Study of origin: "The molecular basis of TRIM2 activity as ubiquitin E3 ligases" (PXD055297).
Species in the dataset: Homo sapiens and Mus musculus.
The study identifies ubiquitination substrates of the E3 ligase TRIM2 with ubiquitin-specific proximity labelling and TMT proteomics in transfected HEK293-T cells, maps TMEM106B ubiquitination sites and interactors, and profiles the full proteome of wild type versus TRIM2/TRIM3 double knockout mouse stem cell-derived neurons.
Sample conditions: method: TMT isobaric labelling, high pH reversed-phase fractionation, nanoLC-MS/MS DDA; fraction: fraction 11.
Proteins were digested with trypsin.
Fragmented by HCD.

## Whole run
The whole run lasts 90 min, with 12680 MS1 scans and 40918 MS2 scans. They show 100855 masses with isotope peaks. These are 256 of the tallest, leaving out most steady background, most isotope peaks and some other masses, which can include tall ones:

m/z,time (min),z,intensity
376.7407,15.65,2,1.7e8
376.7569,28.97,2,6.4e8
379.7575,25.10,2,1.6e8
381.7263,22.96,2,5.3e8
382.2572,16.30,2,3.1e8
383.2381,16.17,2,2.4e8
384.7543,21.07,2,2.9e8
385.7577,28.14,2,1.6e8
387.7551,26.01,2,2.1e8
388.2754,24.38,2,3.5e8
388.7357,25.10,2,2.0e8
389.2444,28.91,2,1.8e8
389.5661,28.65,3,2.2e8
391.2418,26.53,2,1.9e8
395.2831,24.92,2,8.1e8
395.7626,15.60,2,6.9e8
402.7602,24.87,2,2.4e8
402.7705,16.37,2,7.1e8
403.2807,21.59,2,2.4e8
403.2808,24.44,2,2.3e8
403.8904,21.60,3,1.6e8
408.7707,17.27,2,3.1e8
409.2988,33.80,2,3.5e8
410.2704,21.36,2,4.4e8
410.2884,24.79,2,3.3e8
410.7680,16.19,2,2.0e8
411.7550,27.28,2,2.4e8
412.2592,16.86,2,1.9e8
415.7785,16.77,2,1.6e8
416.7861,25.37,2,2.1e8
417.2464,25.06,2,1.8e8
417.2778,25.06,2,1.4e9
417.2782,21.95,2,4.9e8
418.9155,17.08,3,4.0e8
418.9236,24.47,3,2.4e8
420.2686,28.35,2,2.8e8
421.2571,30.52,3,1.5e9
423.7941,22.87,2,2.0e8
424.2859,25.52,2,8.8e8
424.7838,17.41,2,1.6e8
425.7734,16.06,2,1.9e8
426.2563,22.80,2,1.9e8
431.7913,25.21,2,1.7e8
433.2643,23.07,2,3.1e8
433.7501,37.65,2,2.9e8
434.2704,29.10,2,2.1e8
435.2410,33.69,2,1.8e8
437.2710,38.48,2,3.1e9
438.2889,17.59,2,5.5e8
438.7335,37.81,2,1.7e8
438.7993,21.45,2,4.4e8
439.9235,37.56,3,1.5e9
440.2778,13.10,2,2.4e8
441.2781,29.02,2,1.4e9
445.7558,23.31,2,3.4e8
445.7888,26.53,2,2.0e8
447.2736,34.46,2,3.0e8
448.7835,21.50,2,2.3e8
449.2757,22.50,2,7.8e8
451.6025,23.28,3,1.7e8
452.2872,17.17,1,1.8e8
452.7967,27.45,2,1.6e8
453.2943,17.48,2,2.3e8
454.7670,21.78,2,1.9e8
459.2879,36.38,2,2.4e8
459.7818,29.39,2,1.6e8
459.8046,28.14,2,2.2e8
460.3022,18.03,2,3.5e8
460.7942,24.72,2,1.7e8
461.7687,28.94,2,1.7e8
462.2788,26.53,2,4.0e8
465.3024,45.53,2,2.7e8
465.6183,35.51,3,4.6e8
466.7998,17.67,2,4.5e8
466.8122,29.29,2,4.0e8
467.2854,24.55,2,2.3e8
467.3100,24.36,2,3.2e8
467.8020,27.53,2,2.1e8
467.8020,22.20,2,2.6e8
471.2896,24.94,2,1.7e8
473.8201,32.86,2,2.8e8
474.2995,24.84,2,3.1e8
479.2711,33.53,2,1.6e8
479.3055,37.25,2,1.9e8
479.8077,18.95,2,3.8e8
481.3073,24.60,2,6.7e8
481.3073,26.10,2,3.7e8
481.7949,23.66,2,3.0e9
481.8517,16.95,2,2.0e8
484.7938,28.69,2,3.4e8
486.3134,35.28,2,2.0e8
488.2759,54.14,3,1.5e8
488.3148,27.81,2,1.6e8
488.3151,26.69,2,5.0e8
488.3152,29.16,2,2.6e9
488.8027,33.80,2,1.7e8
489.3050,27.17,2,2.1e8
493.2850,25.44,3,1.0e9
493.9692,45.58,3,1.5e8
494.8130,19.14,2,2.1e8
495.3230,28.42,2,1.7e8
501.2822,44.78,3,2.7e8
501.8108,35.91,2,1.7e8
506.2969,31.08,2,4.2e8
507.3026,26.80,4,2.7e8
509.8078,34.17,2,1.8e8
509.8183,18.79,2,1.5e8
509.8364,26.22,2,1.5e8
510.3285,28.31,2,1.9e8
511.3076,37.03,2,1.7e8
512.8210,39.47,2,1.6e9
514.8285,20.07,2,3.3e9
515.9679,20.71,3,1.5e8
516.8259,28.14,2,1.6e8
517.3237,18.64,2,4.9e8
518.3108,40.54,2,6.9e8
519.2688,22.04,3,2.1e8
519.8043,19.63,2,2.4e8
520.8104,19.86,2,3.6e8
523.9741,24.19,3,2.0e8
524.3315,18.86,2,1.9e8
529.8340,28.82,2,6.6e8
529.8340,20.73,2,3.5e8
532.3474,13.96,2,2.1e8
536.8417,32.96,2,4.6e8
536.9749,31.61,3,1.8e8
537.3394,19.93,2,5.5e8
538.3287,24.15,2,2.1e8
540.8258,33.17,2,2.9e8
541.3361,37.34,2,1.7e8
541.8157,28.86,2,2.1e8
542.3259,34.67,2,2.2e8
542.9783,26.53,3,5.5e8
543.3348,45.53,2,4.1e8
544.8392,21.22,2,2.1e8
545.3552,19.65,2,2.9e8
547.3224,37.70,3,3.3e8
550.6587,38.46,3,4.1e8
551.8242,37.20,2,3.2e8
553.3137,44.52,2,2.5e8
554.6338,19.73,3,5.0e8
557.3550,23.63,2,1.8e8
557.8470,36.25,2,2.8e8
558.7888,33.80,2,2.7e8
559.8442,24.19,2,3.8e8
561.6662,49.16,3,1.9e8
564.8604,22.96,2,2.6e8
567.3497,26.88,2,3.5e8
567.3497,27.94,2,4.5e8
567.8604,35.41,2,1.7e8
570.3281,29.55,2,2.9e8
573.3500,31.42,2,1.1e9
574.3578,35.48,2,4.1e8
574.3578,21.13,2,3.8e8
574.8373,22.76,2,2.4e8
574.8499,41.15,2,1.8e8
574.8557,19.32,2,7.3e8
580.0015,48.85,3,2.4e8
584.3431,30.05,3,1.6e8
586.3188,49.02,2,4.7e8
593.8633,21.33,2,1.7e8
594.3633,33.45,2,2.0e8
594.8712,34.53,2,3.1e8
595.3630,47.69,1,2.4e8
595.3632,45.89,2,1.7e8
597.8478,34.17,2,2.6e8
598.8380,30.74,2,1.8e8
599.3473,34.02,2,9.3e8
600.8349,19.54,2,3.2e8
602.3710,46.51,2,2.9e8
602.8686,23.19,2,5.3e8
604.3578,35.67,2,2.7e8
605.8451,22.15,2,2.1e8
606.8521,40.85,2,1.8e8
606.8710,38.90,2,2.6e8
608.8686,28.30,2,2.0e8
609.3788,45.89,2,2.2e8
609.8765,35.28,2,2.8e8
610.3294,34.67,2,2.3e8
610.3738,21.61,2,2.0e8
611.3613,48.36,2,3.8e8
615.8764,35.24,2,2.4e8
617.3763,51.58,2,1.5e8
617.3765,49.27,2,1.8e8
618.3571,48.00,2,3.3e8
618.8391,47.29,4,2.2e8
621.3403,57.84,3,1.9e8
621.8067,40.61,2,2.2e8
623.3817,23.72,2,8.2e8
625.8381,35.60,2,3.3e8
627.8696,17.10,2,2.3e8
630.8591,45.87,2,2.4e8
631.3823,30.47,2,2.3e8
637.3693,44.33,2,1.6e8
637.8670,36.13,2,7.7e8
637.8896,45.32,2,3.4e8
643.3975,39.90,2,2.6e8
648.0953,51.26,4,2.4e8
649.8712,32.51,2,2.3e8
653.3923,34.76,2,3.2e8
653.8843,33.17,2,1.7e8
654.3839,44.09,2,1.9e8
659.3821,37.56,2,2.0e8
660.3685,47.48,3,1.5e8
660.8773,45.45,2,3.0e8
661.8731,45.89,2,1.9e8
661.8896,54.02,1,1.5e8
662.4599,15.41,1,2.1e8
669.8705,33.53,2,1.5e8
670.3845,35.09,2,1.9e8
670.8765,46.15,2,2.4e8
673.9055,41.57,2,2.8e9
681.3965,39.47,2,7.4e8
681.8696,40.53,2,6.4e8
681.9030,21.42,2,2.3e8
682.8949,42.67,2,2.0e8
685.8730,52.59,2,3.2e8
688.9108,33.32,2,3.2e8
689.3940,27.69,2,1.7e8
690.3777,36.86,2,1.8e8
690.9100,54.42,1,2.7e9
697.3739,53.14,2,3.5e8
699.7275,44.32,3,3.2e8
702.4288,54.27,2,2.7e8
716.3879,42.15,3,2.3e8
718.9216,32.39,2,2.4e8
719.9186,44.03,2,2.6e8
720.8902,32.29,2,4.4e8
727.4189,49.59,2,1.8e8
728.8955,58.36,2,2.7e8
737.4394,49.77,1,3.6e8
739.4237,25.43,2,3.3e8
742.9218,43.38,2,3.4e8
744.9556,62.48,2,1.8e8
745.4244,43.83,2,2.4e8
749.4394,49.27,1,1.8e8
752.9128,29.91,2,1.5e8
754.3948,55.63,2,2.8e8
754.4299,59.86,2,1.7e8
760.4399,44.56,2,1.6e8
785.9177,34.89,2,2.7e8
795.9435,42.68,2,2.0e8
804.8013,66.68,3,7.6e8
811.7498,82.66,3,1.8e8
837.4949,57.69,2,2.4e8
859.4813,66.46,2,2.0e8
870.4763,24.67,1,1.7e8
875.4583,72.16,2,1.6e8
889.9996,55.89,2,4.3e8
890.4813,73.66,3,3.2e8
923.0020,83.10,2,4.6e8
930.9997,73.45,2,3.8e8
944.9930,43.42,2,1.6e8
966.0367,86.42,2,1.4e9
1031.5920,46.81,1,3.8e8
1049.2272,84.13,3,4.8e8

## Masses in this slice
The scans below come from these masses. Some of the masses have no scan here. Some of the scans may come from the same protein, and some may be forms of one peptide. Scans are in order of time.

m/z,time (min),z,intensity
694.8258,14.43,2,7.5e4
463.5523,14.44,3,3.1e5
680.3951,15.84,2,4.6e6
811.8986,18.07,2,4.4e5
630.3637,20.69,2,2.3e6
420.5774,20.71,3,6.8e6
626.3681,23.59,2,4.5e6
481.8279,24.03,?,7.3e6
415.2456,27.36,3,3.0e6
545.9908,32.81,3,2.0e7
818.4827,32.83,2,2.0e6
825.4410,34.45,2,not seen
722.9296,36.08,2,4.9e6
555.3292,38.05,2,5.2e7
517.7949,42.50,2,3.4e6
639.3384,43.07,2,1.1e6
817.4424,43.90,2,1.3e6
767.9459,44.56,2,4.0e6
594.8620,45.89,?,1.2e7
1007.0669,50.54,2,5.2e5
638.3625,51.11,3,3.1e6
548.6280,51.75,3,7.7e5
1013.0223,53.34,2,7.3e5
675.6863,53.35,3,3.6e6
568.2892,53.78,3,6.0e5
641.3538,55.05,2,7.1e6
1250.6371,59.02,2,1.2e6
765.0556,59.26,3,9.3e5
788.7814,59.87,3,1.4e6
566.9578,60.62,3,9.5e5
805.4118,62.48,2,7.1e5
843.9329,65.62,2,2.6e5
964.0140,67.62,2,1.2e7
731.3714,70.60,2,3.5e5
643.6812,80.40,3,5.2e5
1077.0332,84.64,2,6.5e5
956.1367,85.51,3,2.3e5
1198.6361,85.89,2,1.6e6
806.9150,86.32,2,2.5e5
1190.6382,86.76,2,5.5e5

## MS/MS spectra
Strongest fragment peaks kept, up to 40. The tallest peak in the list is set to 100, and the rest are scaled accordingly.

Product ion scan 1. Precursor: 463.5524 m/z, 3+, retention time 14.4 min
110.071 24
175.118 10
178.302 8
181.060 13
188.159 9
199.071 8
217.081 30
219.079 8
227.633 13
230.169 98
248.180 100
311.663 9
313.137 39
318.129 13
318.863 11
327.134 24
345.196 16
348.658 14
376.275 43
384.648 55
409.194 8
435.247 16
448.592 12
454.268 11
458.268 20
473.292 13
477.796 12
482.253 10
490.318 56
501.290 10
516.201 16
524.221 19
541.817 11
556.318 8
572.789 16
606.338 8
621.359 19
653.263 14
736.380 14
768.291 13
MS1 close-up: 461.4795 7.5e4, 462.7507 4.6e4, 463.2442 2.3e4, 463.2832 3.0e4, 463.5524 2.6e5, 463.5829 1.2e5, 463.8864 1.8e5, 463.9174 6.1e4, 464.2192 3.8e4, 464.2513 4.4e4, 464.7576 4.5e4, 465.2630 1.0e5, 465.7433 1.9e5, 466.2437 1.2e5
Top hit: DEDRHDMNK[TMT6plex]
Confidence: high
Identified fragments: 110.071 is H immonium | 217.081 is a2 | 230.169 is intact tag | 318.129 is b5-H2O^2+ | 327.134 is b5^2+ | 376.275 is y1 | 384.648 is b6^2+ | 409.194 is internal DRH | 473.292 is y2-NH3 | 490.318 is y2 | 516.201 is b4 | 524.221 is internal DRHD | 572.789 is y7^2+ | 621.359 is y3 | 653.263 is b5 | 736.380 is y4 | 768.291 is b6

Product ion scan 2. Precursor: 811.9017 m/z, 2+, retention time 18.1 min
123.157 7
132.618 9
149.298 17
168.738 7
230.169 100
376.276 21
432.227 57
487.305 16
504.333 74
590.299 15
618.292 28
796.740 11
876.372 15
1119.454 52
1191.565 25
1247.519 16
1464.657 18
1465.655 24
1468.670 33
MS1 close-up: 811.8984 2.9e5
Top hit: [TMT6plex]-SDGEEEQDQK[TMT6plex]
Confidence: fairly high
Identified fragments: 230.169 is intact tag | 376.276 is y1 | 432.227 is b2 | 487.305 is y2-NH3 | 504.333 is y2 | 590.299 is a4 | 618.292 is b4 | 876.372 is b6 | 1119.454 is b8 | 1191.565 is y8 | 1247.519 is b9

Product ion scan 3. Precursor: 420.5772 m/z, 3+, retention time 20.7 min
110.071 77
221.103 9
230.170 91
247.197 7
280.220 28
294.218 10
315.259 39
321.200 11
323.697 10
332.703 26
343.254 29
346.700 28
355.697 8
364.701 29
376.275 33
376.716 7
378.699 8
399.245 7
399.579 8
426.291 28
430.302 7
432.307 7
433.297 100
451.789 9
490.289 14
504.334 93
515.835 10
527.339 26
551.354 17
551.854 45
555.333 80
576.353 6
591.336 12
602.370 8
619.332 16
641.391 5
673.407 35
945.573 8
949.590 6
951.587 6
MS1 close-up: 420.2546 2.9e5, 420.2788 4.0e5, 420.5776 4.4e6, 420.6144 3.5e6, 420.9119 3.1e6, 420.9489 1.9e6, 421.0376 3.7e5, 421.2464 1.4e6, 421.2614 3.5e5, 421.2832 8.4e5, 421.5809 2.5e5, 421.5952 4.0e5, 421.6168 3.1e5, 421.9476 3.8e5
Top hit: [TMT6plex]-IM[Oxidation]EHAGK[TMT6plex]
Confidence: high
Identified fragments: 110.071 is H immonium | 230.170 is intact tag | 315.259 is a1 | 321.200 is y4^2+ | 343.254 is b1 | 376.275 is y1 | 376.716 is y5-H2O^2+ | 378.699 is b4^2+ | 399.245 is parent-CH4SO^3+ | 399.579 is parent-CH4SO^3+ 13C | 426.291 is b2-CH4SO | 433.297 is y2 | 490.289 is b2 | 504.334 is y3 | 555.333 is b3-CH4SO | 591.336 is a3 | 619.332 is b3 | 641.391 is y4

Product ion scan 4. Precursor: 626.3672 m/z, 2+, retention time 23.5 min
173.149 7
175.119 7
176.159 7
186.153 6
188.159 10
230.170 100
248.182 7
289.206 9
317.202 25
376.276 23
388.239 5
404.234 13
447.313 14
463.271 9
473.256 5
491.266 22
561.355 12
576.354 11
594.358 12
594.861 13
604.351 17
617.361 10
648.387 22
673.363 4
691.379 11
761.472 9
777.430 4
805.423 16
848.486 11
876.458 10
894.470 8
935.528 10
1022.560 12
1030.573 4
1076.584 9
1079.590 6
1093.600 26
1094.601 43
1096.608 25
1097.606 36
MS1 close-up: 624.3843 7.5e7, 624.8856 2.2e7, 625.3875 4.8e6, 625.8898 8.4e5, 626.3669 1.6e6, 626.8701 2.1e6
Top hit: [TMT6plex]-SSSLSNAK[TMT6plex]
Confidence: high
Identified fragments: 230.170 is intact tag | 289.206 is a1 | 317.202 is b1 | 376.276 is y1 | 404.234 is b2 | 447.313 is y2 | 463.271 is a3 | 473.256 is b3-H2O | 491.266 is b3 | 561.355 is y3 | 576.354 is a4 | 604.351 is b4 | 617.361 is parent-H2O^2+ | 648.387 is y4 | 691.379 is b5 | 761.472 is y5 | 777.430 is a6 | 805.423 is b6 | 876.458 is b7 | 935.528 is y7

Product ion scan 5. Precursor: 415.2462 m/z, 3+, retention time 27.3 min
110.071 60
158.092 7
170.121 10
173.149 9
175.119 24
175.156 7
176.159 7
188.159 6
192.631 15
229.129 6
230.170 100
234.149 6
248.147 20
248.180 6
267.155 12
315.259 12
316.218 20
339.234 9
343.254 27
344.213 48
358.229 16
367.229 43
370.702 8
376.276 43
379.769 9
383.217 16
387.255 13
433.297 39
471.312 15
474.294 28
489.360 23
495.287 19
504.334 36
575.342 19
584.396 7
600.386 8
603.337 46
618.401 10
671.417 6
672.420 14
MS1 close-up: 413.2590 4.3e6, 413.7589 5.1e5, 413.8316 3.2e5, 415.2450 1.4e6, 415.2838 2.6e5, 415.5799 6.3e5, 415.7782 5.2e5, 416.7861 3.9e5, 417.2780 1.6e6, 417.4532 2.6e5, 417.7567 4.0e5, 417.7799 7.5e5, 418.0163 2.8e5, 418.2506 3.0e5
Against scan 3, the neutral mass is about 15.99 Da lighter. Shared peaks include scan 3's b1, y1, y2 and y3. Moved by the same mass, divided by the ion's charge: that scan's b2 to 474.294, b3 to 603.337, b4^2+ to 370.702.
Top hit: [TMT6plex]-IMEHAGK[TMT6plex]
Confidence: high
Identified fragments: 110.071 is H immonium | 230.170 is intact tag | 315.259 is a1 | 343.254 is b1 | 370.702 is b4^2+ | 376.276 is y1 | 433.297 is y2 | 474.294 is b2 | 504.334 is y3 | 575.342 is a3 | 603.337 is b3

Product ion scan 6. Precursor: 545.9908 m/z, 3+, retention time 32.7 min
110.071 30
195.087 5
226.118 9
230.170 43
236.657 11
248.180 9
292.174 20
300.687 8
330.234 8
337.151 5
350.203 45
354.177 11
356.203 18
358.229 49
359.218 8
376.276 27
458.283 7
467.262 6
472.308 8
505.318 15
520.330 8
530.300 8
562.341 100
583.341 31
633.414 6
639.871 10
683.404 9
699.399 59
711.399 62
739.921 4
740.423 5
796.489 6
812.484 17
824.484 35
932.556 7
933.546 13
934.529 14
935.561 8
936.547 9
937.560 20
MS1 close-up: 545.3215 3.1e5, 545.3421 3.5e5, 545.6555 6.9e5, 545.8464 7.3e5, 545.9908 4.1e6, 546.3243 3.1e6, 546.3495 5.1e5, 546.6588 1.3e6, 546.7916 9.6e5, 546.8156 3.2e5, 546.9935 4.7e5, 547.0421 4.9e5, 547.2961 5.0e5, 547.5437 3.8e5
Top hit: [TMT6plex]-QPQQIIHGEK[TMT6plex]
Confidence: high
Identified fragments: 110.071 is H immonium | 195.087 is internal HG | 226.118 is internal PQ | 230.170 is intact tag | 330.234 is a1 | 350.203 is y4^2+ | 354.177 is internal PQQ | 358.229 is b1 | 376.276 is y1 | 467.262 is internal PQQI | 505.318 is y2 | 562.341 is y3 | 583.341 is b3 | 639.871 is y9^2+ | 683.404 is a4 | 699.399 is y4 | 711.399 is b4 | 796.489 is a5 | 812.484 is y5 | 824.484 is b5 | 937.560 is b6

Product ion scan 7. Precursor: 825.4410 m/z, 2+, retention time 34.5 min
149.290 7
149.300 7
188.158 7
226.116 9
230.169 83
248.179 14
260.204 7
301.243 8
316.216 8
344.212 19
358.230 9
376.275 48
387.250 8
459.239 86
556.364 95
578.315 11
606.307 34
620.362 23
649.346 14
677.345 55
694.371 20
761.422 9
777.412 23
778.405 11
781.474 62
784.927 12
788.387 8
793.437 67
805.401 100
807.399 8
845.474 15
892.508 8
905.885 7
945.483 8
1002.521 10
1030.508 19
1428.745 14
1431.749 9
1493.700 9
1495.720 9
Top hit: [TMT6plex]-NDFAQPQPM[Oxidation]K[TMT6plex]
Confidence: high
Identified fragments: 226.116 is internal QP | 230.169 is intact tag | 316.216 is a1 | 344.212 is b1 | 376.275 is y1 | 459.239 is b2 | 556.364 is y3-CH4SO | 578.315 is a3 | 606.307 is b3 | 620.362 is y3 | 649.346 is a4 | 677.345 is b4 | 777.412 is a5 | 781.474 is y5-CH4SO | 793.437 is parent-CH4SO^2+ | 805.401 is b5 | 845.474 is y5 | 1002.521 is a7 | 1030.508 is b7

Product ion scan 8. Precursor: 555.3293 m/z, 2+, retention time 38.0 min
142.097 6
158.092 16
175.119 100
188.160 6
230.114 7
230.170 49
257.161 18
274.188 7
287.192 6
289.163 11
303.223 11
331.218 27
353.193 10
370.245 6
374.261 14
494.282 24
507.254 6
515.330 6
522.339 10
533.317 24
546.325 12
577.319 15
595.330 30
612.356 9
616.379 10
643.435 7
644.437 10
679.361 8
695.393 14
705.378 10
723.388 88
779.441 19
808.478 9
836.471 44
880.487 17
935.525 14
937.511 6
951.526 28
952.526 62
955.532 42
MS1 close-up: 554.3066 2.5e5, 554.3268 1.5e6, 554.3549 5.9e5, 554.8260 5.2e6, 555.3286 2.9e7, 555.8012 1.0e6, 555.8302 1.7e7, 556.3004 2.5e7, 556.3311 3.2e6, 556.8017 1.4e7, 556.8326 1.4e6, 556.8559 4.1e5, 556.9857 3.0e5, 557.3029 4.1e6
Top hit: [TMT6plex]-TYTQLVR
Confidence: high
Identified fragments: 158.092 is y1-NH3 | 175.119 is y1 | 230.114 is internal TQ | 230.170 is intact tag | 257.161 is y2-NH3 | 274.188 is y2 | 303.223 is a1 | 331.218 is b1 | 370.245 is y3-NH3 | 494.282 is b2 | 515.330 is y4 | 546.325 is parent-H2O^2+ | 577.319 is b3-H2O | 595.330 is b3 | 616.379 is y5 | 695.393 is a4 | 705.378 is b4-H2O | 723.388 is b4 | 779.441 is y6 | 808.478 is a5 | 836.471 is b5

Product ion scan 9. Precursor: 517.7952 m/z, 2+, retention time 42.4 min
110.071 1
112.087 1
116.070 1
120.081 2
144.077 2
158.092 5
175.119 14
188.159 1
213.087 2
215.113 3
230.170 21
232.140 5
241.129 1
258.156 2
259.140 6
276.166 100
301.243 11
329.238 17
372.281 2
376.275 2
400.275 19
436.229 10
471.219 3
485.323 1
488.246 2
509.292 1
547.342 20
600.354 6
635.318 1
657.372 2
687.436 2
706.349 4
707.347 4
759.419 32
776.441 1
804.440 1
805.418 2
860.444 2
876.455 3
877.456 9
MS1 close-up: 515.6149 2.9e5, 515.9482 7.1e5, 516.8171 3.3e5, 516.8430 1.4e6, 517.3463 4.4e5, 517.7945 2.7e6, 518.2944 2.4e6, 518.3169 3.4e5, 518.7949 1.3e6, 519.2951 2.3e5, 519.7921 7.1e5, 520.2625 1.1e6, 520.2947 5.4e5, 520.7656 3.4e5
Top hit: [TMT6plex]-VAFPDTR
Confidence: high
Identified fragments: 112.087 is R-NH3 immonium | 120.081 is F immonium | 158.092 is y1-NH3 | 175.119 is y1 | 213.087 is internal PD | 230.170 is intact tag | 258.156 is y2-H2O | 259.140 is y2-NH3 | 276.166 is y2 | 301.243 is a1 | 329.238 is b1 | 372.281 is a2 | 400.275 is b2 | 471.219 is y4-NH3 | 488.246 is y4 | 547.342 is b3 | 635.318 is y5 | 706.349 is y6 | 759.419 is b5

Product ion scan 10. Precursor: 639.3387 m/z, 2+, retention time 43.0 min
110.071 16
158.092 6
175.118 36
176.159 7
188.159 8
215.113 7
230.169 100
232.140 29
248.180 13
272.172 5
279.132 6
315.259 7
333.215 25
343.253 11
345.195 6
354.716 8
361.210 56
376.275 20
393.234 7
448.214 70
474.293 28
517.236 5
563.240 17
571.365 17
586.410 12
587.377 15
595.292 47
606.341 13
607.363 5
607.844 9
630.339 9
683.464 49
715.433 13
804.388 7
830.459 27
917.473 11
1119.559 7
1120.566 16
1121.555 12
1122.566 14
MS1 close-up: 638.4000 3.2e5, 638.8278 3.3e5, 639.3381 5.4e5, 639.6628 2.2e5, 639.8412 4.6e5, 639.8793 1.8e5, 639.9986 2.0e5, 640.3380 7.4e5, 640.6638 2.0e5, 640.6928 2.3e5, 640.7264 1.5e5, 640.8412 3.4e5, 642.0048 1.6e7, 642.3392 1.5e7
Top hit: [TMT6plex]-MLLQN[Deamidated]SEGR
Confidence: high
Identified fragments: 158.092 is y1-NH3 | 175.118 is y1 | 215.113 is y2-NH3 | 230.169 is intact tag | 232.140 is y2 | 333.215 is a1 | 361.210 is b1 | 448.214 is y4 | 474.293 is b2 | 563.240 is y5 | 587.377 is b3 | 630.339 is parent-H2O^2+ | 715.433 is b4 | 804.388 is y7 | 830.459 is b5 | 917.473 is y8

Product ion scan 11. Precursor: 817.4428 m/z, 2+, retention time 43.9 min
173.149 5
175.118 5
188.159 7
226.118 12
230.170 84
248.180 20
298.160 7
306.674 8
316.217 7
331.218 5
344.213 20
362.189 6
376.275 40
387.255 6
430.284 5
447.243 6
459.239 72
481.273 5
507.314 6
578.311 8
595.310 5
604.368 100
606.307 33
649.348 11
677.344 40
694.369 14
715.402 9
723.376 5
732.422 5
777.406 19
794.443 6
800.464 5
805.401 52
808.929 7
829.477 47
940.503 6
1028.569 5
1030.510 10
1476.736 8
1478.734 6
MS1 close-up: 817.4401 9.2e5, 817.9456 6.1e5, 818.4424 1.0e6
Relative to scan 7, this peptide measures about 16.00 Da lighter. The peaks in common include scan 7's b1, b2, b3, b4, b5, b7 and y1. Shifted by that mass: scan 7's y3 to 604.368, y5 to 829.477.
Top hit: [TMT6plex]-NDFAQPQPMK[TMT6plex]
Confidence: high
Identified fragments: 226.118 is internal QP | 230.170 is intact tag | 316.217 is a1 | 344.213 is b1 | 376.275 is y1 | 459.239 is b2 | 507.314 is y2 | 578.311 is a3 | 604.368 is y3 | 606.307 is b3 | 649.348 is a4 | 677.344 is b4 | 715.402 is y4-NH3 | 732.422 is y4 | 777.406 is a5 | 805.401 is b5 | 808.929 is parent-NH3^2+ | 829.477 is y5 | 940.503 is y6-NH3 | 1028.569 is y7 | 1030.510 is b7

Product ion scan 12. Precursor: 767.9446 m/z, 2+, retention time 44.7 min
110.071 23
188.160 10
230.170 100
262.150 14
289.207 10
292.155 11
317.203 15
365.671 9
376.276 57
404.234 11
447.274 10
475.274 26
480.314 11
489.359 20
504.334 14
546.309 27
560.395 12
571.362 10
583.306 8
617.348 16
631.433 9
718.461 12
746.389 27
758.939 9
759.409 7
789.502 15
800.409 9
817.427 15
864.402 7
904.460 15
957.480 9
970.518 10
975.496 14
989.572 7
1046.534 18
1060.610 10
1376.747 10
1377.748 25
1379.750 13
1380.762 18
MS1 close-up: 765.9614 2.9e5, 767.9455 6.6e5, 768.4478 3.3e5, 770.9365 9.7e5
Top hit: [TMT6plex]-SSAAAEASAALK[TMT6plex]
Confidence: high
Identified fragments: 230.170 is intact tag | 289.207 is a1 | 317.203 is b1 | 376.276 is y1 | 404.234 is b2 | 447.274 is a3 | 475.274 is b3 | 489.359 is y2 | 546.309 is b4 | 560.395 is y3 | 617.348 is b5 | 631.433 is y4 | 718.461 is y5 | 746.389 is b6 | 758.939 is parent-H2O^2+ | 789.502 is y6 | 817.427 is b7 | 904.460 is b8 | 957.480 is b9-H2O | 975.496 is b9 | 1046.534 is b10 | 1060.610 is y9

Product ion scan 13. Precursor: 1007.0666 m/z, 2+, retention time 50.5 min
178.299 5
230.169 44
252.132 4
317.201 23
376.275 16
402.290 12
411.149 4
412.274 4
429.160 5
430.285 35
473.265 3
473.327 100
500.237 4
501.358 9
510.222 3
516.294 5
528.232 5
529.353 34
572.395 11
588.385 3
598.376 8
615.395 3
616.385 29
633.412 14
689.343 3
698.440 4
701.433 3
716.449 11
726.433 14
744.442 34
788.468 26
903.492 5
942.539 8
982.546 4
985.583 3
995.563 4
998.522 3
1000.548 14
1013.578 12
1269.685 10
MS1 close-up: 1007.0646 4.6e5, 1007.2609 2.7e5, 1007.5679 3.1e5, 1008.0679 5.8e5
Top hit: [TMT6plex]-SLVSQPTAPN[Deamidated]SEVPK[TMT6plex]
Confidence: high
Identified fragments: 230.169 is intact tag | 317.201 is b1 | 376.275 is y1 | 402.290 is a2 | 412.274 is b2-H2O | 429.160 is internal PN[Deamidated]SE | 430.285 is b2 | 473.327 is y2 | 501.358 is a3 | 528.232 is internal PN[Deamidated]SEV | 529.353 is b3 | 572.395 is y3 | 598.376 is b4-H2O | 616.385 is b4 | 701.433 is y4 | 716.449 is a5 | 726.433 is b5-H2O | 744.442 is b5 | 788.468 is y5 | 903.492 is y6 | 942.539 is b7 | 982.546 is y7-H2O | 985.583 is a8 | 995.563 is b8-H2O | 1000.548 is y7 | 1013.578 is b8 | 1269.685 is y10

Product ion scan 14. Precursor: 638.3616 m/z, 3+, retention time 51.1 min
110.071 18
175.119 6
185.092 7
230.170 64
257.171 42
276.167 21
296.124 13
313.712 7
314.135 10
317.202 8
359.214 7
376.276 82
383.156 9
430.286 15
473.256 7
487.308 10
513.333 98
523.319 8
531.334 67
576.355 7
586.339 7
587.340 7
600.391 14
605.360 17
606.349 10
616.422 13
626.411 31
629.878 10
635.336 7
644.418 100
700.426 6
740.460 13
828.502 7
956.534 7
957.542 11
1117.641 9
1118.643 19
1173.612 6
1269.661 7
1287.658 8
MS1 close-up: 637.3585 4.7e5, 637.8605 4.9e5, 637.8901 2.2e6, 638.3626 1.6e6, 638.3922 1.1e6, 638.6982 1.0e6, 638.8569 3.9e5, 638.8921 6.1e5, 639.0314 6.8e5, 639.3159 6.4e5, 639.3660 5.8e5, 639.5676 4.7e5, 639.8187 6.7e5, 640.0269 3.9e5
Top hit: [TMT6plex]-SLTIPSESENIHK[TMT6plex]
Confidence: high
Identified fragments: 110.071 is H immonium | 185.092 is internal PS | 230.170 is intact tag | 257.171 is y2^2+ | 296.124 is internal PSE-H2O | 313.712 is y3^2+ | 314.135 is internal PSE | 317.202 is b1 | 376.276 is y1 | 430.286 is b2 | 513.333 is y2 | 531.334 is b3 | 616.422 is a4 | 626.411 is y3 | 635.336 is y9^2+ | 644.418 is b4 | 740.460 is y4 | 828.502 is b6 | 956.534 is y6 | 957.542 is b7 | 1173.612 is b9 | 1269.661 is y9 | 1287.658 is b10

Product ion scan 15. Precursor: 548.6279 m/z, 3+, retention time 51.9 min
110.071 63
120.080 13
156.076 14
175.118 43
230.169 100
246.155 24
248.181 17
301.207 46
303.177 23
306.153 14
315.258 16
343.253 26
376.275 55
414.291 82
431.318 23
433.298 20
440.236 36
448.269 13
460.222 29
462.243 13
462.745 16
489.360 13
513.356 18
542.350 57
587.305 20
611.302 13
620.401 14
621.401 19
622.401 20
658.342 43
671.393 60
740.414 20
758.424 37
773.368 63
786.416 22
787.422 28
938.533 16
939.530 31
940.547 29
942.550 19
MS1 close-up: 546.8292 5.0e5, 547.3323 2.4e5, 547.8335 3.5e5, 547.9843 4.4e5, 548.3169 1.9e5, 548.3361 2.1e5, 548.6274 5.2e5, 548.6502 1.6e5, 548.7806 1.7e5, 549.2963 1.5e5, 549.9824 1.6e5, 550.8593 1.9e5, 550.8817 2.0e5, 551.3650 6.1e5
Top hit: [TMT6plex]-ALQESIDAFHQR
Confidence: high
Identified fragments: 110.071 is H immonium | 120.080 is F immonium | 175.118 is y1 | 230.169 is intact tag | 301.207 is b1 | 303.177 is y2 | 414.291 is b2 | 440.236 is y3 | 542.350 is b3 | 587.305 is y4 | 658.342 is y5 | 671.393 is b4 | 740.414 is b5-H2O | 758.424 is b5 | 773.368 is y6

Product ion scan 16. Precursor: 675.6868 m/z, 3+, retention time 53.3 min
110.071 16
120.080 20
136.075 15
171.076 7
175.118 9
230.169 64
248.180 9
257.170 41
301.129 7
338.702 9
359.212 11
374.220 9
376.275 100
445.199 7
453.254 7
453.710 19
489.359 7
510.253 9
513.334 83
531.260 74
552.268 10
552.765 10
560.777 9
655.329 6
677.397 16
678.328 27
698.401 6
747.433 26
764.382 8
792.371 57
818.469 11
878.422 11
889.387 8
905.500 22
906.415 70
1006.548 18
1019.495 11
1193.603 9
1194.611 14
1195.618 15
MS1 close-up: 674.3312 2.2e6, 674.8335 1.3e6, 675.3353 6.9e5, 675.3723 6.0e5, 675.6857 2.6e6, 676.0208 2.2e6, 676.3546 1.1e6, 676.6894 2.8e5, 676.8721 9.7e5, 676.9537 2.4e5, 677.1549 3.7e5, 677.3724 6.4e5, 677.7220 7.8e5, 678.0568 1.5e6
Top hit: [TMT6plex]-EGDFNNLTSAAYHK[TMT6plex]
Confidence: high
Identified fragments: 110.071 is H immonium | 120.080 is F immonium | 136.075 is Y immonium | 230.169 is intact tag | 257.170 is y2^2+ | 301.129 is internal YH | 338.702 is y3^2+ | 359.212 is b1 | 374.220 is y4^2+ | 376.275 is y1 | 453.254 is y6^2+ | 513.334 is y2 | 531.260 is b3 | 678.328 is b4 | 747.433 is y4 | 792.371 is b5 | 818.469 is y5 | 878.422 is a6 | 889.387 is b6-NH3 | 905.500 is y6 | 906.415 is b6 | 1006.548 is y7 | 1019.495 is b7

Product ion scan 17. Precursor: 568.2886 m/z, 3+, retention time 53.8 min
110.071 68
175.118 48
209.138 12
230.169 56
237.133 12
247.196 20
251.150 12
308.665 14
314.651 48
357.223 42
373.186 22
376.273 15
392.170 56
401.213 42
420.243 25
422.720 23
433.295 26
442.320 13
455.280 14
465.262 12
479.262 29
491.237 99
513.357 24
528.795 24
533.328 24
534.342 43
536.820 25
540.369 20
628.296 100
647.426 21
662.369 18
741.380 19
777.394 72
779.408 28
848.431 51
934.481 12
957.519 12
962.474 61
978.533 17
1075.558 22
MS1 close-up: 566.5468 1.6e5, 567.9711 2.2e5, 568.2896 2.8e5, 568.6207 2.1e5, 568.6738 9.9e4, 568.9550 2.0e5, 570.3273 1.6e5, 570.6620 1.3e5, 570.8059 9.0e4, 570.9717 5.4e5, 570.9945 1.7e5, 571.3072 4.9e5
Top hit: [TMT6plex]-W[Trp->Kynurenin]LEDANLHVC[Carbamidomethyl]GR
Confidence: fairly high
Identified fragments: 110.071 is H immonium | 175.118 is y1 | 209.138 is internal HV-CO | 230.169 is intact tag | 237.133 is internal HV | 251.150 is internal LH | 314.651 is y5^2+ | 392.170 is y3 | 420.243 is b1 | 491.237 is y4 | 533.328 is b2 | 628.296 is y5 | 662.369 is b3 | 741.380 is y6 | 777.394 is b4 | 848.431 is b5 | 934.481 is a6 | 962.474 is b6 | 1075.558 is b7

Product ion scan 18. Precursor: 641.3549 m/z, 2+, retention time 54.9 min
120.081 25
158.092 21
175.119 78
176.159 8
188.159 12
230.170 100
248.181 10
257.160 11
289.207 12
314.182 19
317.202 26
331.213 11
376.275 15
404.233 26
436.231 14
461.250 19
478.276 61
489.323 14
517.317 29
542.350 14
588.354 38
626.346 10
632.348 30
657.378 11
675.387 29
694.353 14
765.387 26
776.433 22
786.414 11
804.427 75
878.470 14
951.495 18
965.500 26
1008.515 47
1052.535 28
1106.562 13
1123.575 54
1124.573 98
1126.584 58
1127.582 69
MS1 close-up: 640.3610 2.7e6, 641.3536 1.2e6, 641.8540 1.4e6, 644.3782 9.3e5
Top hit: [TMT6plex]-SSIASEFGVR
Confidence: high
Identified fragments: 120.081 is F immonium | 158.092 is y1-NH3 | 175.119 is y1 | 230.170 is intact tag | 257.160 is y2-NH3 | 289.207 is a1 | 314.182 is y3-NH3 | 317.202 is b1 | 404.233 is b2 | 461.250 is y4-NH3 | 478.276 is y4 | 489.323 is a3 | 517.317 is b3 | 588.354 is b4 | 632.348 is parent-H2O^2+ | 657.378 is b5-H2O | 675.387 is b5 | 694.353 is y6 | 765.387 is y7 | 776.433 is a6 | 786.414 is b6-H2O | 804.427 is b6 | 878.470 is y8 | 951.495 is b7 | 965.500 is y9 | 1008.515 is b8

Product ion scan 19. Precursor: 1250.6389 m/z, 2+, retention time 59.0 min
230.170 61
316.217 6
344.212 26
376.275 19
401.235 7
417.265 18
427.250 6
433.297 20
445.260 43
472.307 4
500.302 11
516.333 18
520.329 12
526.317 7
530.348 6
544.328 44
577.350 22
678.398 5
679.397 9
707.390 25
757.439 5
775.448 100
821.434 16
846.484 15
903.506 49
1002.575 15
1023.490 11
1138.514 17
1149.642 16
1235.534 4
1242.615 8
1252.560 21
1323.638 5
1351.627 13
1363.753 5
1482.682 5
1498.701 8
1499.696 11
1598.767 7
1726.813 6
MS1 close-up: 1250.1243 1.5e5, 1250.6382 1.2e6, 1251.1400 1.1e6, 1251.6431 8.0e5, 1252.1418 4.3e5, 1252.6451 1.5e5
Top hit: [TMT6plex]-NTVYNSDDNVFVGAPTGSGK[TMT6plex]
Confidence: high
Identified fragments: 230.170 is intact tag | 316.217 is a1 | 344.212 is b1 | 376.275 is y1 | 417.265 is a2 | 427.250 is b2-H2O | 433.297 is y2 | 445.260 is b2 | 516.333 is a3 | 520.329 is y3 | 526.317 is b3-H2O | 544.328 is b3 | 577.350 is y4 | 678.398 is y5 | 679.397 is a4 | 707.390 is b4 | 757.439 is y6-H2O | 775.448 is y6 | 821.434 is b5 | 846.484 is y7 | 903.506 is y8 | 1002.575 is y9 | 1023.490 is b7 | 1138.514 is b8 | 1149.642 is y10 | 1235.534 is b9-NH3 | 1252.560 is b9 | 1323.638 is a10 | 1351.627 is b10 | 1498.701 is b11 | 1499.696 is b11 13C

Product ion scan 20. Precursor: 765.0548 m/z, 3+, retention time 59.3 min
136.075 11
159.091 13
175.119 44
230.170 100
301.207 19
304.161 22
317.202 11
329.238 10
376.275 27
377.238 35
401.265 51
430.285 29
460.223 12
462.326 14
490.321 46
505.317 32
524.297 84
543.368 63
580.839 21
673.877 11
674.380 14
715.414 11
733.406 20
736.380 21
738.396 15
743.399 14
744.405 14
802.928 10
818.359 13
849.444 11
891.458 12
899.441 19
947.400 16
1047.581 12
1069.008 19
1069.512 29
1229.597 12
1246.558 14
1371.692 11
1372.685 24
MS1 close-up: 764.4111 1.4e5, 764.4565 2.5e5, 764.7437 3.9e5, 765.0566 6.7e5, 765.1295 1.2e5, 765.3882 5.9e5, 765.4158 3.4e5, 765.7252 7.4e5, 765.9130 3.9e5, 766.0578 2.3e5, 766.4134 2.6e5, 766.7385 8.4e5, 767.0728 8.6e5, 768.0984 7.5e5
Top hit: [TMT6plex]-VK[TMT6plex]DMDLWEQQEEER
Confidence: high
Identified fragments: 159.091 is W immonium | 175.119 is y1 | 230.170 is intact tag | 304.161 is y2 | 329.238 is b1 | 401.265 is b3^2+ | 524.297 is b5^2+ | 580.839 is b6^2+ | 673.877 is b7^2+ | 674.380 is b7^2+ 13C | 738.396 is b8^2+ | 818.359 is y6 | 947.400 is y7 | 1047.581 is b5 | 1246.558 is y9

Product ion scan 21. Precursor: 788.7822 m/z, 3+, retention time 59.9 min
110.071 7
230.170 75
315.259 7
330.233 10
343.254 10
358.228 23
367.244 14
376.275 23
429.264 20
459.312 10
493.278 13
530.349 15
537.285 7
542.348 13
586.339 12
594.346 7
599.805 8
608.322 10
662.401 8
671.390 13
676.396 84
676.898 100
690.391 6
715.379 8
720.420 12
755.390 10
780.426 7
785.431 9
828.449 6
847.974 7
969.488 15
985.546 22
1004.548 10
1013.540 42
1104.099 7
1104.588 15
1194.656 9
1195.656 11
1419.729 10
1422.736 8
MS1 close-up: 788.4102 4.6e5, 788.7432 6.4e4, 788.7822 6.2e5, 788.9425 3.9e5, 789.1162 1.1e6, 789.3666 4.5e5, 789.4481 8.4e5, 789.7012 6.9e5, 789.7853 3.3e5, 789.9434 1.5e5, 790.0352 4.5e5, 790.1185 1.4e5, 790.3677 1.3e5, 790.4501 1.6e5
Top hit: [TMT6plex]-QALEGGIDPLRPPEANTK[TMT6plex]
Confidence: high
Identified fragments: 230.170 is intact tag | 330.233 is a1 | 358.228 is b1 | 367.244 is internal PLR | 376.275 is y1 | 429.264 is b2 | 459.312 is y2-H2O | 493.278 is y7^2+ | 542.348 is b3 | 662.401 is y4 | 671.390 is b4 | 676.396 is y10^2+ | 676.898 is y10^2+ 13C | 690.391 is b11^2+ | 785.431 is b6 | 985.546 is y7 | 1013.540 is b8

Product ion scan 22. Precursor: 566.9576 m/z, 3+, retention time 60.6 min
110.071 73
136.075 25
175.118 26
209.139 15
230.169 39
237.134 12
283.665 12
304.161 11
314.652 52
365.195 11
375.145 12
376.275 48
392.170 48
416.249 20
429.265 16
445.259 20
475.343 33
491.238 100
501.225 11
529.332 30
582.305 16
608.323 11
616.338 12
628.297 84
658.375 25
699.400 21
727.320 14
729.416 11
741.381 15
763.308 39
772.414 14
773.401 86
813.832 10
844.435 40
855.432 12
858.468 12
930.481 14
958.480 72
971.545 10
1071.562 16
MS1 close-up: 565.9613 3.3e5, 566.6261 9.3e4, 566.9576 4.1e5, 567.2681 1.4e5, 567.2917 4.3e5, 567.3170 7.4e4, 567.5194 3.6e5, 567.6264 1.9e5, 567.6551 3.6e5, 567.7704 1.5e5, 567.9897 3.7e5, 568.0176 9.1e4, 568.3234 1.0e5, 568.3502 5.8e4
Against scan 17, this peptide measures about 3.99 Da lighter. The peaks in common include that scan's y1, y3, y4, y5, y5^2+ and y6. Moved by the same mass: scan 17's b1 to 416.249, b2 to 529.332, b3 to 658.375, b4 to 773.401, b5 to 844.435.
Top hit: [TMT6plex]-WLEDANLHVC[Carbamidomethyl]GR
Confidence: high
Identified fragments: 110.071 is H immonium | 175.118 is y1 | 209.139 is internal HV-CO | 230.169 is intact tag | 237.134 is internal HV | 314.652 is y5^2+ | 365.195 is internal NLH | 375.145 is y3-NH3 | 392.170 is y3 | 416.249 is b1 | 491.238 is y4 | 529.332 is b2 | 628.297 is y5 | 658.375 is b3 | 741.381 is y6 | 773.401 is b4 | 844.435 is b5 | 930.481 is a6 | 958.480 is b6 | 1071.562 is b7

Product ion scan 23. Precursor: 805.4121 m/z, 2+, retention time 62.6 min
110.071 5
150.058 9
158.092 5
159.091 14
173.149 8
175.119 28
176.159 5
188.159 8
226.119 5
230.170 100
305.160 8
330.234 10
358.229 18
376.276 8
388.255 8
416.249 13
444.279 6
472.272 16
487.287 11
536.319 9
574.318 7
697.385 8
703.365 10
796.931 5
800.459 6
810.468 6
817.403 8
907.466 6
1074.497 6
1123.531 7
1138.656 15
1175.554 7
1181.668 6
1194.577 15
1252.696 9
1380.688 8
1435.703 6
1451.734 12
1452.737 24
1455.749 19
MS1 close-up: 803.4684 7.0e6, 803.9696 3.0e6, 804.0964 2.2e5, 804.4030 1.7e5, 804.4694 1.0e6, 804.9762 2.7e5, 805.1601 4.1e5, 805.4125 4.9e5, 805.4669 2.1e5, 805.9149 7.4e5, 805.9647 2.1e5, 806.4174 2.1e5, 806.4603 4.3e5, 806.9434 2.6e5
Top hit: [TMT6plex]-WASENQETLFR
Confidence: high
Identified fragments: 158.092 is y1-NH3 | 159.091 is W immonium | 175.119 is y1 | 230.170 is intact tag | 305.160 is y2-NH3 | 388.255 is a1 | 416.249 is b1 | 487.287 is b2 | 536.319 is y4 | 574.318 is b3 | 703.365 is b4 | 817.403 is b5 | 907.466 is y7 | 1074.497 is b7 | 1123.531 is y9 | 1175.554 is b8 | 1194.577 is y10 | 1435.703 is b10

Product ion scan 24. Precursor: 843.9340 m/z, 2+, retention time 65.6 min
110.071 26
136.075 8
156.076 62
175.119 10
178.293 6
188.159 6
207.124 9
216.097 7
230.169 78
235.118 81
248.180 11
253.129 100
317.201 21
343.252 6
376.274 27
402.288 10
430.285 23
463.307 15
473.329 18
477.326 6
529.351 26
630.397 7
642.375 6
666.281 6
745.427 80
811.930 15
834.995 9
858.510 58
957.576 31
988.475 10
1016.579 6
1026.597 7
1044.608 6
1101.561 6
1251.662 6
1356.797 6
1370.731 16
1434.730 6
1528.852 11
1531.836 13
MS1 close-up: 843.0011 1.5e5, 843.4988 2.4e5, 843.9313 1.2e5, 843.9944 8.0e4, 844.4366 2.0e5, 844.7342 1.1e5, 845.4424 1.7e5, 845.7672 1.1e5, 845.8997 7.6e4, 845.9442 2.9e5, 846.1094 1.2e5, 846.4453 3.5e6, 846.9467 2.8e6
Top hit: [TMT6plex]-SIVTDLVSQM[Oxidation]DPH
Confidence: high
Identified fragments: 110.071 is H immonium | 156.076 is y1 | 216.097 is internal SQ | 230.169 is intact tag | 235.118 is y2-H2O | 253.129 is y2 | 317.201 is b1 | 402.288 is a2 | 430.285 is b2 | 529.351 is b3 | 630.397 is b4 | 666.281 is y6-CH4SO | 745.427 is b5 | 811.930 is parent-CH4SO^2+ | 858.510 is b6 | 957.576 is b7 | 1026.597 is b8-H2O | 1044.608 is b8 | 1370.731 is b11-CH4SO | 1434.730 is b11

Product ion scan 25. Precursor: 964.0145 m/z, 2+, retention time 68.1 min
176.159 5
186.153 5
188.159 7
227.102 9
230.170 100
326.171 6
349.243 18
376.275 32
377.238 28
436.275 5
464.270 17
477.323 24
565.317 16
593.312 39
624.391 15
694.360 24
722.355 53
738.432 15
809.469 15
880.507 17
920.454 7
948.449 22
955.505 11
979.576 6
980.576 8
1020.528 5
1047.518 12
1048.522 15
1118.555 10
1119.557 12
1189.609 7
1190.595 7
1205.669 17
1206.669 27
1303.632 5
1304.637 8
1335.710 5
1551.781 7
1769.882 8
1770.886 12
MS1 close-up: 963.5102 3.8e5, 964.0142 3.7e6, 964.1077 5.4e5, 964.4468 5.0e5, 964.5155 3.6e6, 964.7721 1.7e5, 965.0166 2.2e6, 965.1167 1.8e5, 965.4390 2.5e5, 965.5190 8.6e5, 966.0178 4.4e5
Top hit: [TMT6plex]-FSEEPEVAANFTK[TMT6plex]
Confidence: high
Identified fragments: 227.102 is internal EP | 230.170 is intact tag | 326.171 is internal PEV | 349.243 is a1 | 376.275 is y1 | 377.238 is b1 | 436.275 is a2 | 464.270 is b2 | 477.323 is y2 | 565.317 is a3 | 593.312 is b3 | 624.391 is y3 | 694.360 is a4 | 722.355 is b4 | 738.432 is y4 | 809.469 is y5 | 880.507 is y6 | 920.454 is a6 | 948.449 is b6 | 955.505 is parent-NH3^2+ | 979.576 is y7 | 1047.518 is b7 | 1118.555 is b8 | 1119.557 is b8 13C | 1205.669 is y9 | 1303.632 is b10

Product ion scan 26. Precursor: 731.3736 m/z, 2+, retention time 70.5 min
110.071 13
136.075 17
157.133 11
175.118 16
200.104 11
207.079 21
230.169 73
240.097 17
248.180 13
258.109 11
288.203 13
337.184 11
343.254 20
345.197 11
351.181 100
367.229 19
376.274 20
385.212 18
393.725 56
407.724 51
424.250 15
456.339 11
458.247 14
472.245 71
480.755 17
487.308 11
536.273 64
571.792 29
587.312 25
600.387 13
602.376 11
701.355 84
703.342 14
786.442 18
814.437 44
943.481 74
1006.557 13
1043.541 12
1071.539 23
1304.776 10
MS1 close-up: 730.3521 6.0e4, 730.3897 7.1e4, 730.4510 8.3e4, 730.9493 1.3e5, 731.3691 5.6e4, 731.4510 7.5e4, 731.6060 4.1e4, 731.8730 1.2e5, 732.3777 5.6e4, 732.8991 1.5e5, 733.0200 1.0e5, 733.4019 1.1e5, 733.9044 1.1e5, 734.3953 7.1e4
Top hit: [TMT6plex]-HGYNIEQALGM
Confidence: high
Identified fragments: 110.071 is H immonium | 136.075 is Y immonium | 200.104 is internal QA | 207.079 is y2 | 230.169 is intact tag | 240.097 is internal EQ-H2O | 258.109 is internal EQ | 367.229 is b1 | 407.724 is b5^2+ | 424.250 is b2 | 472.245 is b6^2+ | 536.273 is b7^2+ | 571.792 is b8^2+ | 587.312 is b3 | 701.355 is b4 | 786.442 is a5 | 814.437 is b5 | 943.481 is b6 | 1043.541 is a7 | 1071.539 is b7

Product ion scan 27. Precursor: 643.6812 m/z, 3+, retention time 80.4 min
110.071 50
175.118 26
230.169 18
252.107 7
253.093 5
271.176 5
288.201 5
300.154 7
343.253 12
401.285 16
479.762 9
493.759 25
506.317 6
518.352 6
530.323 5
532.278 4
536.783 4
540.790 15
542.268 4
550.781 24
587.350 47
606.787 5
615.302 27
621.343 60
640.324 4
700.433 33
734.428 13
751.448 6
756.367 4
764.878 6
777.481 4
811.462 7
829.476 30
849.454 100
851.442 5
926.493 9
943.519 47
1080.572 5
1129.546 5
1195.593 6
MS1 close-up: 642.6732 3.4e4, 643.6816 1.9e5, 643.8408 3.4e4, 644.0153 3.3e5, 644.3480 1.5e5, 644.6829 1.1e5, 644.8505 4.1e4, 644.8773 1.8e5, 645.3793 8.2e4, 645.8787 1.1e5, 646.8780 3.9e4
Top hit: [TMT6plex]-LYDLN[Deamidated]HNEIGELIR
Confidence: high
Identified fragments: 110.071 is H immonium | 175.118 is y1 | 230.169 is intact tag | 252.107 is internal HN | 253.093 is internal N[Deamidated]H | 271.176 is y2-NH3 | 288.201 is y2 | 300.154 is internal EIG | 343.253 is b1 | 401.285 is y3 | 493.759 is b6^2+ | 506.317 is b2 | 530.323 is y4 | 532.278 is y9-NH3^2+ | 540.790 is y9^2+ | 542.268 is b7-NH3^2+ | 550.781 is b7^2+ | 587.350 is y5 | 606.787 is b8-NH3^2+ | 615.302 is b8^2+ | 621.343 is b3 | 700.433 is y6 | 734.428 is b4 | 756.367 is b11-NH3^2+ | 764.878 is b11^2+ | 811.462 is y7-H2O | 829.476 is y7 | 849.454 is b5 | 926.493 is y8-NH3 | 943.519 is y8 | 1080.572 is y9 | 1195.593 is y10

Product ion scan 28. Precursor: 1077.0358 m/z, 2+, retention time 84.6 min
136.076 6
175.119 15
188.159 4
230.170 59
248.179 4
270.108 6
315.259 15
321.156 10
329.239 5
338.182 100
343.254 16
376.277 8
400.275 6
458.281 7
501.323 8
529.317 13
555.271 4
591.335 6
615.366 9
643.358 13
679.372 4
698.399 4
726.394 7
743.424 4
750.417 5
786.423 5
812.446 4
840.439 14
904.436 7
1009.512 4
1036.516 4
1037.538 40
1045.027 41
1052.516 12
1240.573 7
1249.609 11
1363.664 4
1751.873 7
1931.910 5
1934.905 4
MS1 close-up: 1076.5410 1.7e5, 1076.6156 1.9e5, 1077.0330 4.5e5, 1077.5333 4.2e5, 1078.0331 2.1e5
Top hit: [TMT6plex]-IGENM[Oxidation]NPDGMVALLDYR
Confidence: high
Identified fragments: 136.076 is Y immonium | 175.119 is y1 | 230.170 is intact tag | 270.108 is internal PDG | 315.259 is a1 | 321.156 is y2-NH3 | 338.182 is y2 | 343.254 is b1 | 400.275 is b2 | 501.323 is a3 | 529.317 is b3 | 615.366 is a4 | 643.358 is b4 | 679.372 is y5 | 726.394 is b5-CH4SO | 750.417 is y6 | 840.439 is b6-CH4SO | 904.436 is b6 | 1037.538 is y9 | 1045.027 is parent-CH4SO^2+ | 1052.516 is b8-CH4SO | 1240.573 is b10-CH4SO | 1249.609 is y11 | 1363.664 is y12 | 1751.873 is b15-CH4SO

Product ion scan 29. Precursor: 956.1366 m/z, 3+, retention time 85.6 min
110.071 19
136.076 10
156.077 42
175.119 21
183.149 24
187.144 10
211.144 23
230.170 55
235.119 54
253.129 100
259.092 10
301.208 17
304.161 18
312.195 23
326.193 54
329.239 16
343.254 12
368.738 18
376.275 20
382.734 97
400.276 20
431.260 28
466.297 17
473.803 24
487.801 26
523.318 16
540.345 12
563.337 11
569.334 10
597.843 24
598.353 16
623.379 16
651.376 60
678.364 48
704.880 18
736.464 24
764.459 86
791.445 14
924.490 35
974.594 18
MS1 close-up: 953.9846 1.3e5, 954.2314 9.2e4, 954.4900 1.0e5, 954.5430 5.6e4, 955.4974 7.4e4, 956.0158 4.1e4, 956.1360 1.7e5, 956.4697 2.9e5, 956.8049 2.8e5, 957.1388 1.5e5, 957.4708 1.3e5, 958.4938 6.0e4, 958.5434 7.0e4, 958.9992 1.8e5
Top hit: [TMT6plex]-VHGQLPLYGMTIEESEEEWGVPH
Confidence: high
Identified fragments: 110.071 is H immonium | 136.076 is Y immonium | 156.077 is y1 | 183.149 is internal LP-CO | 211.144 is internal LP | 230.170 is intact tag | 235.119 is y2-H2O | 253.129 is y2 | 259.092 is internal EE | 326.193 is b4^2+ | 329.239 is b1 | 382.734 is b5^2+ | 431.260 is b6^2+ | 466.297 is b2 | 487.801 is b7^2+ | 523.318 is b3 | 569.334 is b8^2+ | 597.843 is b9^2+ | 623.379 is a4 | 651.376 is b4 | 704.880 is b11-H2O^2+ | 736.464 is a5 | 764.459 is b5 | 974.594 is b7

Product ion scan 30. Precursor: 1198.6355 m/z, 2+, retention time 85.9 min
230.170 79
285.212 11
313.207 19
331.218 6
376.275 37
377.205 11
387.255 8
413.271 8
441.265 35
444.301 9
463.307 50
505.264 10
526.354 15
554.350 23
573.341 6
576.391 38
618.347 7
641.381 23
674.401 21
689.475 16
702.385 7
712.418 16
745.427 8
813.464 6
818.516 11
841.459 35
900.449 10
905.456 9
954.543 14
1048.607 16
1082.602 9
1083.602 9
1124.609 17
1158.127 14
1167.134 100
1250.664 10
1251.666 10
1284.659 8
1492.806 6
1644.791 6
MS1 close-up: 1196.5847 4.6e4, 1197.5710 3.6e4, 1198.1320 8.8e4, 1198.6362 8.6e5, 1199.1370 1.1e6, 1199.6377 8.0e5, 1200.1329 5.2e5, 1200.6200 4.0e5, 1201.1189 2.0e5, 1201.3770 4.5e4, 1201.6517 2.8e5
Top hit: [TMT6plex]-M[Oxidation]QLSAELQSDTEEILSK[TMT6plex]
Confidence: high
Identified fragments: 230.170 is intact tag | 376.275 is y1 | 377.205 is b1 | 441.265 is b2-CH4SO | 463.307 is y2 | 505.264 is b2 | 554.350 is b3-CH4SO | 576.391 is y3 | 618.347 is b3 | 641.381 is b4-CH4SO | 689.475 is y4 | 712.418 is b5-CH4SO | 818.516 is y5 | 841.459 is b6-CH4SO | 905.456 is b6 | 954.543 is b7-CH4SO | 1048.607 is y7 | 1082.602 is b8-CH4SO | 1083.602 is b8-CH4SO 13C | 1250.664 is y9 | 1251.666 is y9 13C | 1284.659 is b10-CH4SO

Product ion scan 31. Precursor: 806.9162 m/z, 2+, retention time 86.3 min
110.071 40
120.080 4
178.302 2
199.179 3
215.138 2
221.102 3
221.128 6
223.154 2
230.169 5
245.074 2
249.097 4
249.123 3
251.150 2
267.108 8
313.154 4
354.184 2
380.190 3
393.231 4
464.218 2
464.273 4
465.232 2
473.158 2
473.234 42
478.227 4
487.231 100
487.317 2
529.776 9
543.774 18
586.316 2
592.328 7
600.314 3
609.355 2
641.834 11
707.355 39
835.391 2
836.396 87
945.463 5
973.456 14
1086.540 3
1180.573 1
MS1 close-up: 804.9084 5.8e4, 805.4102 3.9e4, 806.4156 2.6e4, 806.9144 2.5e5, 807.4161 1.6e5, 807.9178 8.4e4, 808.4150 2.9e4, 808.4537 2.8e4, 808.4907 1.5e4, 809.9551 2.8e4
Top hit: [TMT6plex]-YAQDEHLITFF
Confidence: high
Identified fragments: 110.071 is H immonium | 120.080 is F immonium | 215.138 is internal IT | 221.128 is internal TF-CO | 223.154 is internal HL-CO | 230.169 is intact tag | 245.074 is internal DE | 249.097 is internal EH-H2O | 249.123 is internal TF | 251.150 is internal HL | 267.108 is internal EH | 313.154 is y2 | 380.190 is internal EHL | 393.231 is b1 | 464.273 is b2 | 478.227 is b6-H2O^2+ | 487.231 is b6^2+ | 543.774 is b7^2+ | 592.328 is b3 | 600.314 is b8^2+ | 641.834 is b9-H2O^2+ | 707.355 is b4 | 836.396 is b5 | 945.463 is a6 | 973.456 is b6 | 1086.540 is b7

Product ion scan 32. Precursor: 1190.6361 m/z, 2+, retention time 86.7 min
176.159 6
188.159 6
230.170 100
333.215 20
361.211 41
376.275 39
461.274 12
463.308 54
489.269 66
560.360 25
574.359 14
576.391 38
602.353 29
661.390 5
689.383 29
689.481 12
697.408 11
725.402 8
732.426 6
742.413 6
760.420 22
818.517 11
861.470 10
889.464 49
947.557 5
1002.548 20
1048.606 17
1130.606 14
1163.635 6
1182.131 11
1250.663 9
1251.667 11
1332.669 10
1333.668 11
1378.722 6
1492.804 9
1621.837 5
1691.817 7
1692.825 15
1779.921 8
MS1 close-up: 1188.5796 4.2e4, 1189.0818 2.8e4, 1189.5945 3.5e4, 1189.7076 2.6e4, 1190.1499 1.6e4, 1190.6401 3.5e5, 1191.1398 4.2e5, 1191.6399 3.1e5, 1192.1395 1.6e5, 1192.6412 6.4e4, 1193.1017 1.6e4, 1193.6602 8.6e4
Relative to scan 30, the neutral mass is about 16.00 Da lighter. Recurring here: scan 30's y1, y2, y3, y4, y5, y7 and y9. Moved by the same mass: that scan's b1 to 361.211, b2 to 489.269, b3 to 602.353, b6 to 889.464.
Top hit: [TMT6plex]-MQLSAELQSDTEEILSK[TMT6plex]
Confidence: high
Identified fragments: 230.170 is intact tag | 333.215 is a1 | 361.211 is b1 | 376.275 is y1 | 461.274 is a2 | 463.308 is y2 | 489.269 is b2 | 574.359 is a3 | 576.391 is y3 | 602.353 is b3 | 661.390 is a4 | 689.383 is b4 | 689.481 is y4 | 732.426 is a5 | 742.413 is b5-H2O | 760.420 is b5 | 818.517 is y5 | 861.470 is a6 | 889.464 is b6 | 947.557 is y6 | 1002.548 is b7 | 1048.606 is y7 | 1130.606 is b8 | 1163.635 is y8 | 1182.131 is parent-NH3^2+ | 1250.663 is y9 | 1251.667 is y9 13C | 1332.669 is b10 | 1333.668 is b10 13C | 1378.722 is y10

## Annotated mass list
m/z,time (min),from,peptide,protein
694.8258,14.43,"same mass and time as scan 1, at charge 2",DEDRHDMNK[TMT6plex],Snrnp200
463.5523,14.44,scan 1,DEDRHDMNK[TMT6plex],Snrnp200
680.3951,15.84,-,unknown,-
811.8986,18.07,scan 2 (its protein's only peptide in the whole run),[TMT6plex]-SDGEEEQDQK[TMT6plex],Leo1 (rests on one peptide)
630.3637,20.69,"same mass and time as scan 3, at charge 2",[TMT6plex]-IM[Oxidation]EHAGK[TMT6plex],Snrnp200
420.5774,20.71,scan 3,[TMT6plex]-IM[Oxidation]EHAGK[TMT6plex],Snrnp200
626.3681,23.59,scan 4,[TMT6plex]-SSSLSNAK[TMT6plex],Snrnp200
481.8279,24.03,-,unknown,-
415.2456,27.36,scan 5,[TMT6plex]-IMEHAGK[TMT6plex],Snrnp200
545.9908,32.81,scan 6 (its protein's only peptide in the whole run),[TMT6plex]-QPQQIIHGEK[TMT6plex],Itga3 (rests on one peptide)
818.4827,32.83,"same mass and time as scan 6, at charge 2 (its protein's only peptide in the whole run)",[TMT6plex]-QPQQIIHGEK[TMT6plex],Itga3 (rests on one peptide)
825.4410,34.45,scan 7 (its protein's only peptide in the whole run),[TMT6plex]-NDFAQPQPM[Oxidation]K[TMT6plex],Neto2 (rests on one peptide)
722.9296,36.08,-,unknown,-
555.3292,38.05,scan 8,[TMT6plex]-TYTQLVR,Snrnp200
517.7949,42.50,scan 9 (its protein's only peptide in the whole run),[TMT6plex]-VAFPDTR,Abhd17c (rests on one peptide)
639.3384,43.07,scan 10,[TMT6plex]-MLLQN[Deamidated]SEGR,Snrnp200
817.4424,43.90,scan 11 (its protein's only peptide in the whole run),[TMT6plex]-NDFAQPQPMK[TMT6plex],Neto2 (rests on one peptide)
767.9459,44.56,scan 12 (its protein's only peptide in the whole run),[TMT6plex]-SSAAAEASAALK[TMT6plex],Gpt2 (rests on one peptide)
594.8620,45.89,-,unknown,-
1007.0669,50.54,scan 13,[TMT6plex]-SLVSQPTAPN[Deamidated]SEVPK[TMT6plex],Farp1
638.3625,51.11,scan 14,[TMT6plex]-SLTIPSESENIHK[TMT6plex],Farp1
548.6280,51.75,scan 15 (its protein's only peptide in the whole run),[TMT6plex]-ALQESIDAFHQR,Fgd4 (rests on one peptide)
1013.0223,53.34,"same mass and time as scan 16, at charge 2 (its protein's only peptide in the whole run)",[TMT6plex]-EGDFNNLTSAAYHK[TMT6plex],Pwp2 (rests on one peptide)
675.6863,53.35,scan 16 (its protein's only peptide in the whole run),[TMT6plex]-EGDFNNLTSAAYHK[TMT6plex],Pwp2 (rests on one peptide)
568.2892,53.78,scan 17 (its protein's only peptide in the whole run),[TMT6plex]-W[Trp->Kynurenin]LEDANLHVC[Carbamidomethyl]GR,Tram1l1 (rests on one peptide)
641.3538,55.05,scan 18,[TMT6plex]-SSIASEFGVR,Tmx3
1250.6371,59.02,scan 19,[TMT6plex]-NTVYNSDDNVFVGAPTGSGK[TMT6plex],Snrnp200
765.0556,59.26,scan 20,[TMT6plex]-VK[TMT6plex]DMDLWEQQEEER,Eif3a
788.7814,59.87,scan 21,[TMT6plex]-QALEGGIDPLRPPEANTK[TMT6plex],Rcor2
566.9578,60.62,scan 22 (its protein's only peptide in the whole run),[TMT6plex]-WLEDANLHVC[Carbamidomethyl]GR,Tram1l1 (rests on one peptide)
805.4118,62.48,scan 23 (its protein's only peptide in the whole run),[TMT6plex]-WASENQETLFR,Txndc11 (rests on one peptide)
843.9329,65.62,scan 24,[TMT6plex]-SIVTDLVSQM[Oxidation]DPH,Opa1
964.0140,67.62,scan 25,[TMT6plex]-FSEEPEVAANFTK[TMT6plex],Nop56
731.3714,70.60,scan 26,[TMT6plex]-HGYNIEQALGM,Rcor2
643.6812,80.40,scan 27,[TMT6plex]-LYDLN[Deamidated]HNEIGELIR,Snrnp200
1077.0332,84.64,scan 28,[TMT6plex]-IGENM[Oxidation]NPDGMVALLDYR,Tpt1
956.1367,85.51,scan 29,[TMT6plex]-VHGQLPLYGMTIEESEEEWGVPH,Farp1
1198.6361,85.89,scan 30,[TMT6plex]-M[Oxidation]QLSAELQSDTEEILSK[TMT6plex],Snrnp200
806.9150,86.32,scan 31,[TMT6plex]-YAQDEHLITFF,Snrnp200
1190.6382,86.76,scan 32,[TMT6plex]-MQLSAELQSDTEEILSK[TMT6plex],Snrnp200

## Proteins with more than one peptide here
- Scans 1, 3, 4, 5, 8, 10, 19, 27, 30, 31 and 32: 9 peptides of U5 small nuclear ribonucleoprotein 200 kDa helicase (Snrnp200, Q6P4T2). These scans cover residues 75-83, 604-610, 712-718, 1153-1166, 1245-1255, 1337-1356, 1367-1375, 1491-1498 and 1902-1918 of its 2136 residues.
- Scans 13, 14 and 29: 3 peptides of FERM, ARHGEF and pleckstrin domain-containing protein 1 (Farp1, F8VPU2). These scans cover residues 373-387, 804-826 and 985-997 of its 1048 residues.
- Scans 21 and 26: 2 peptides of REST corepressor 2 (Rcor2, Q8C796). These scans cover residues 100-110 and 310-327 of its 523 residues.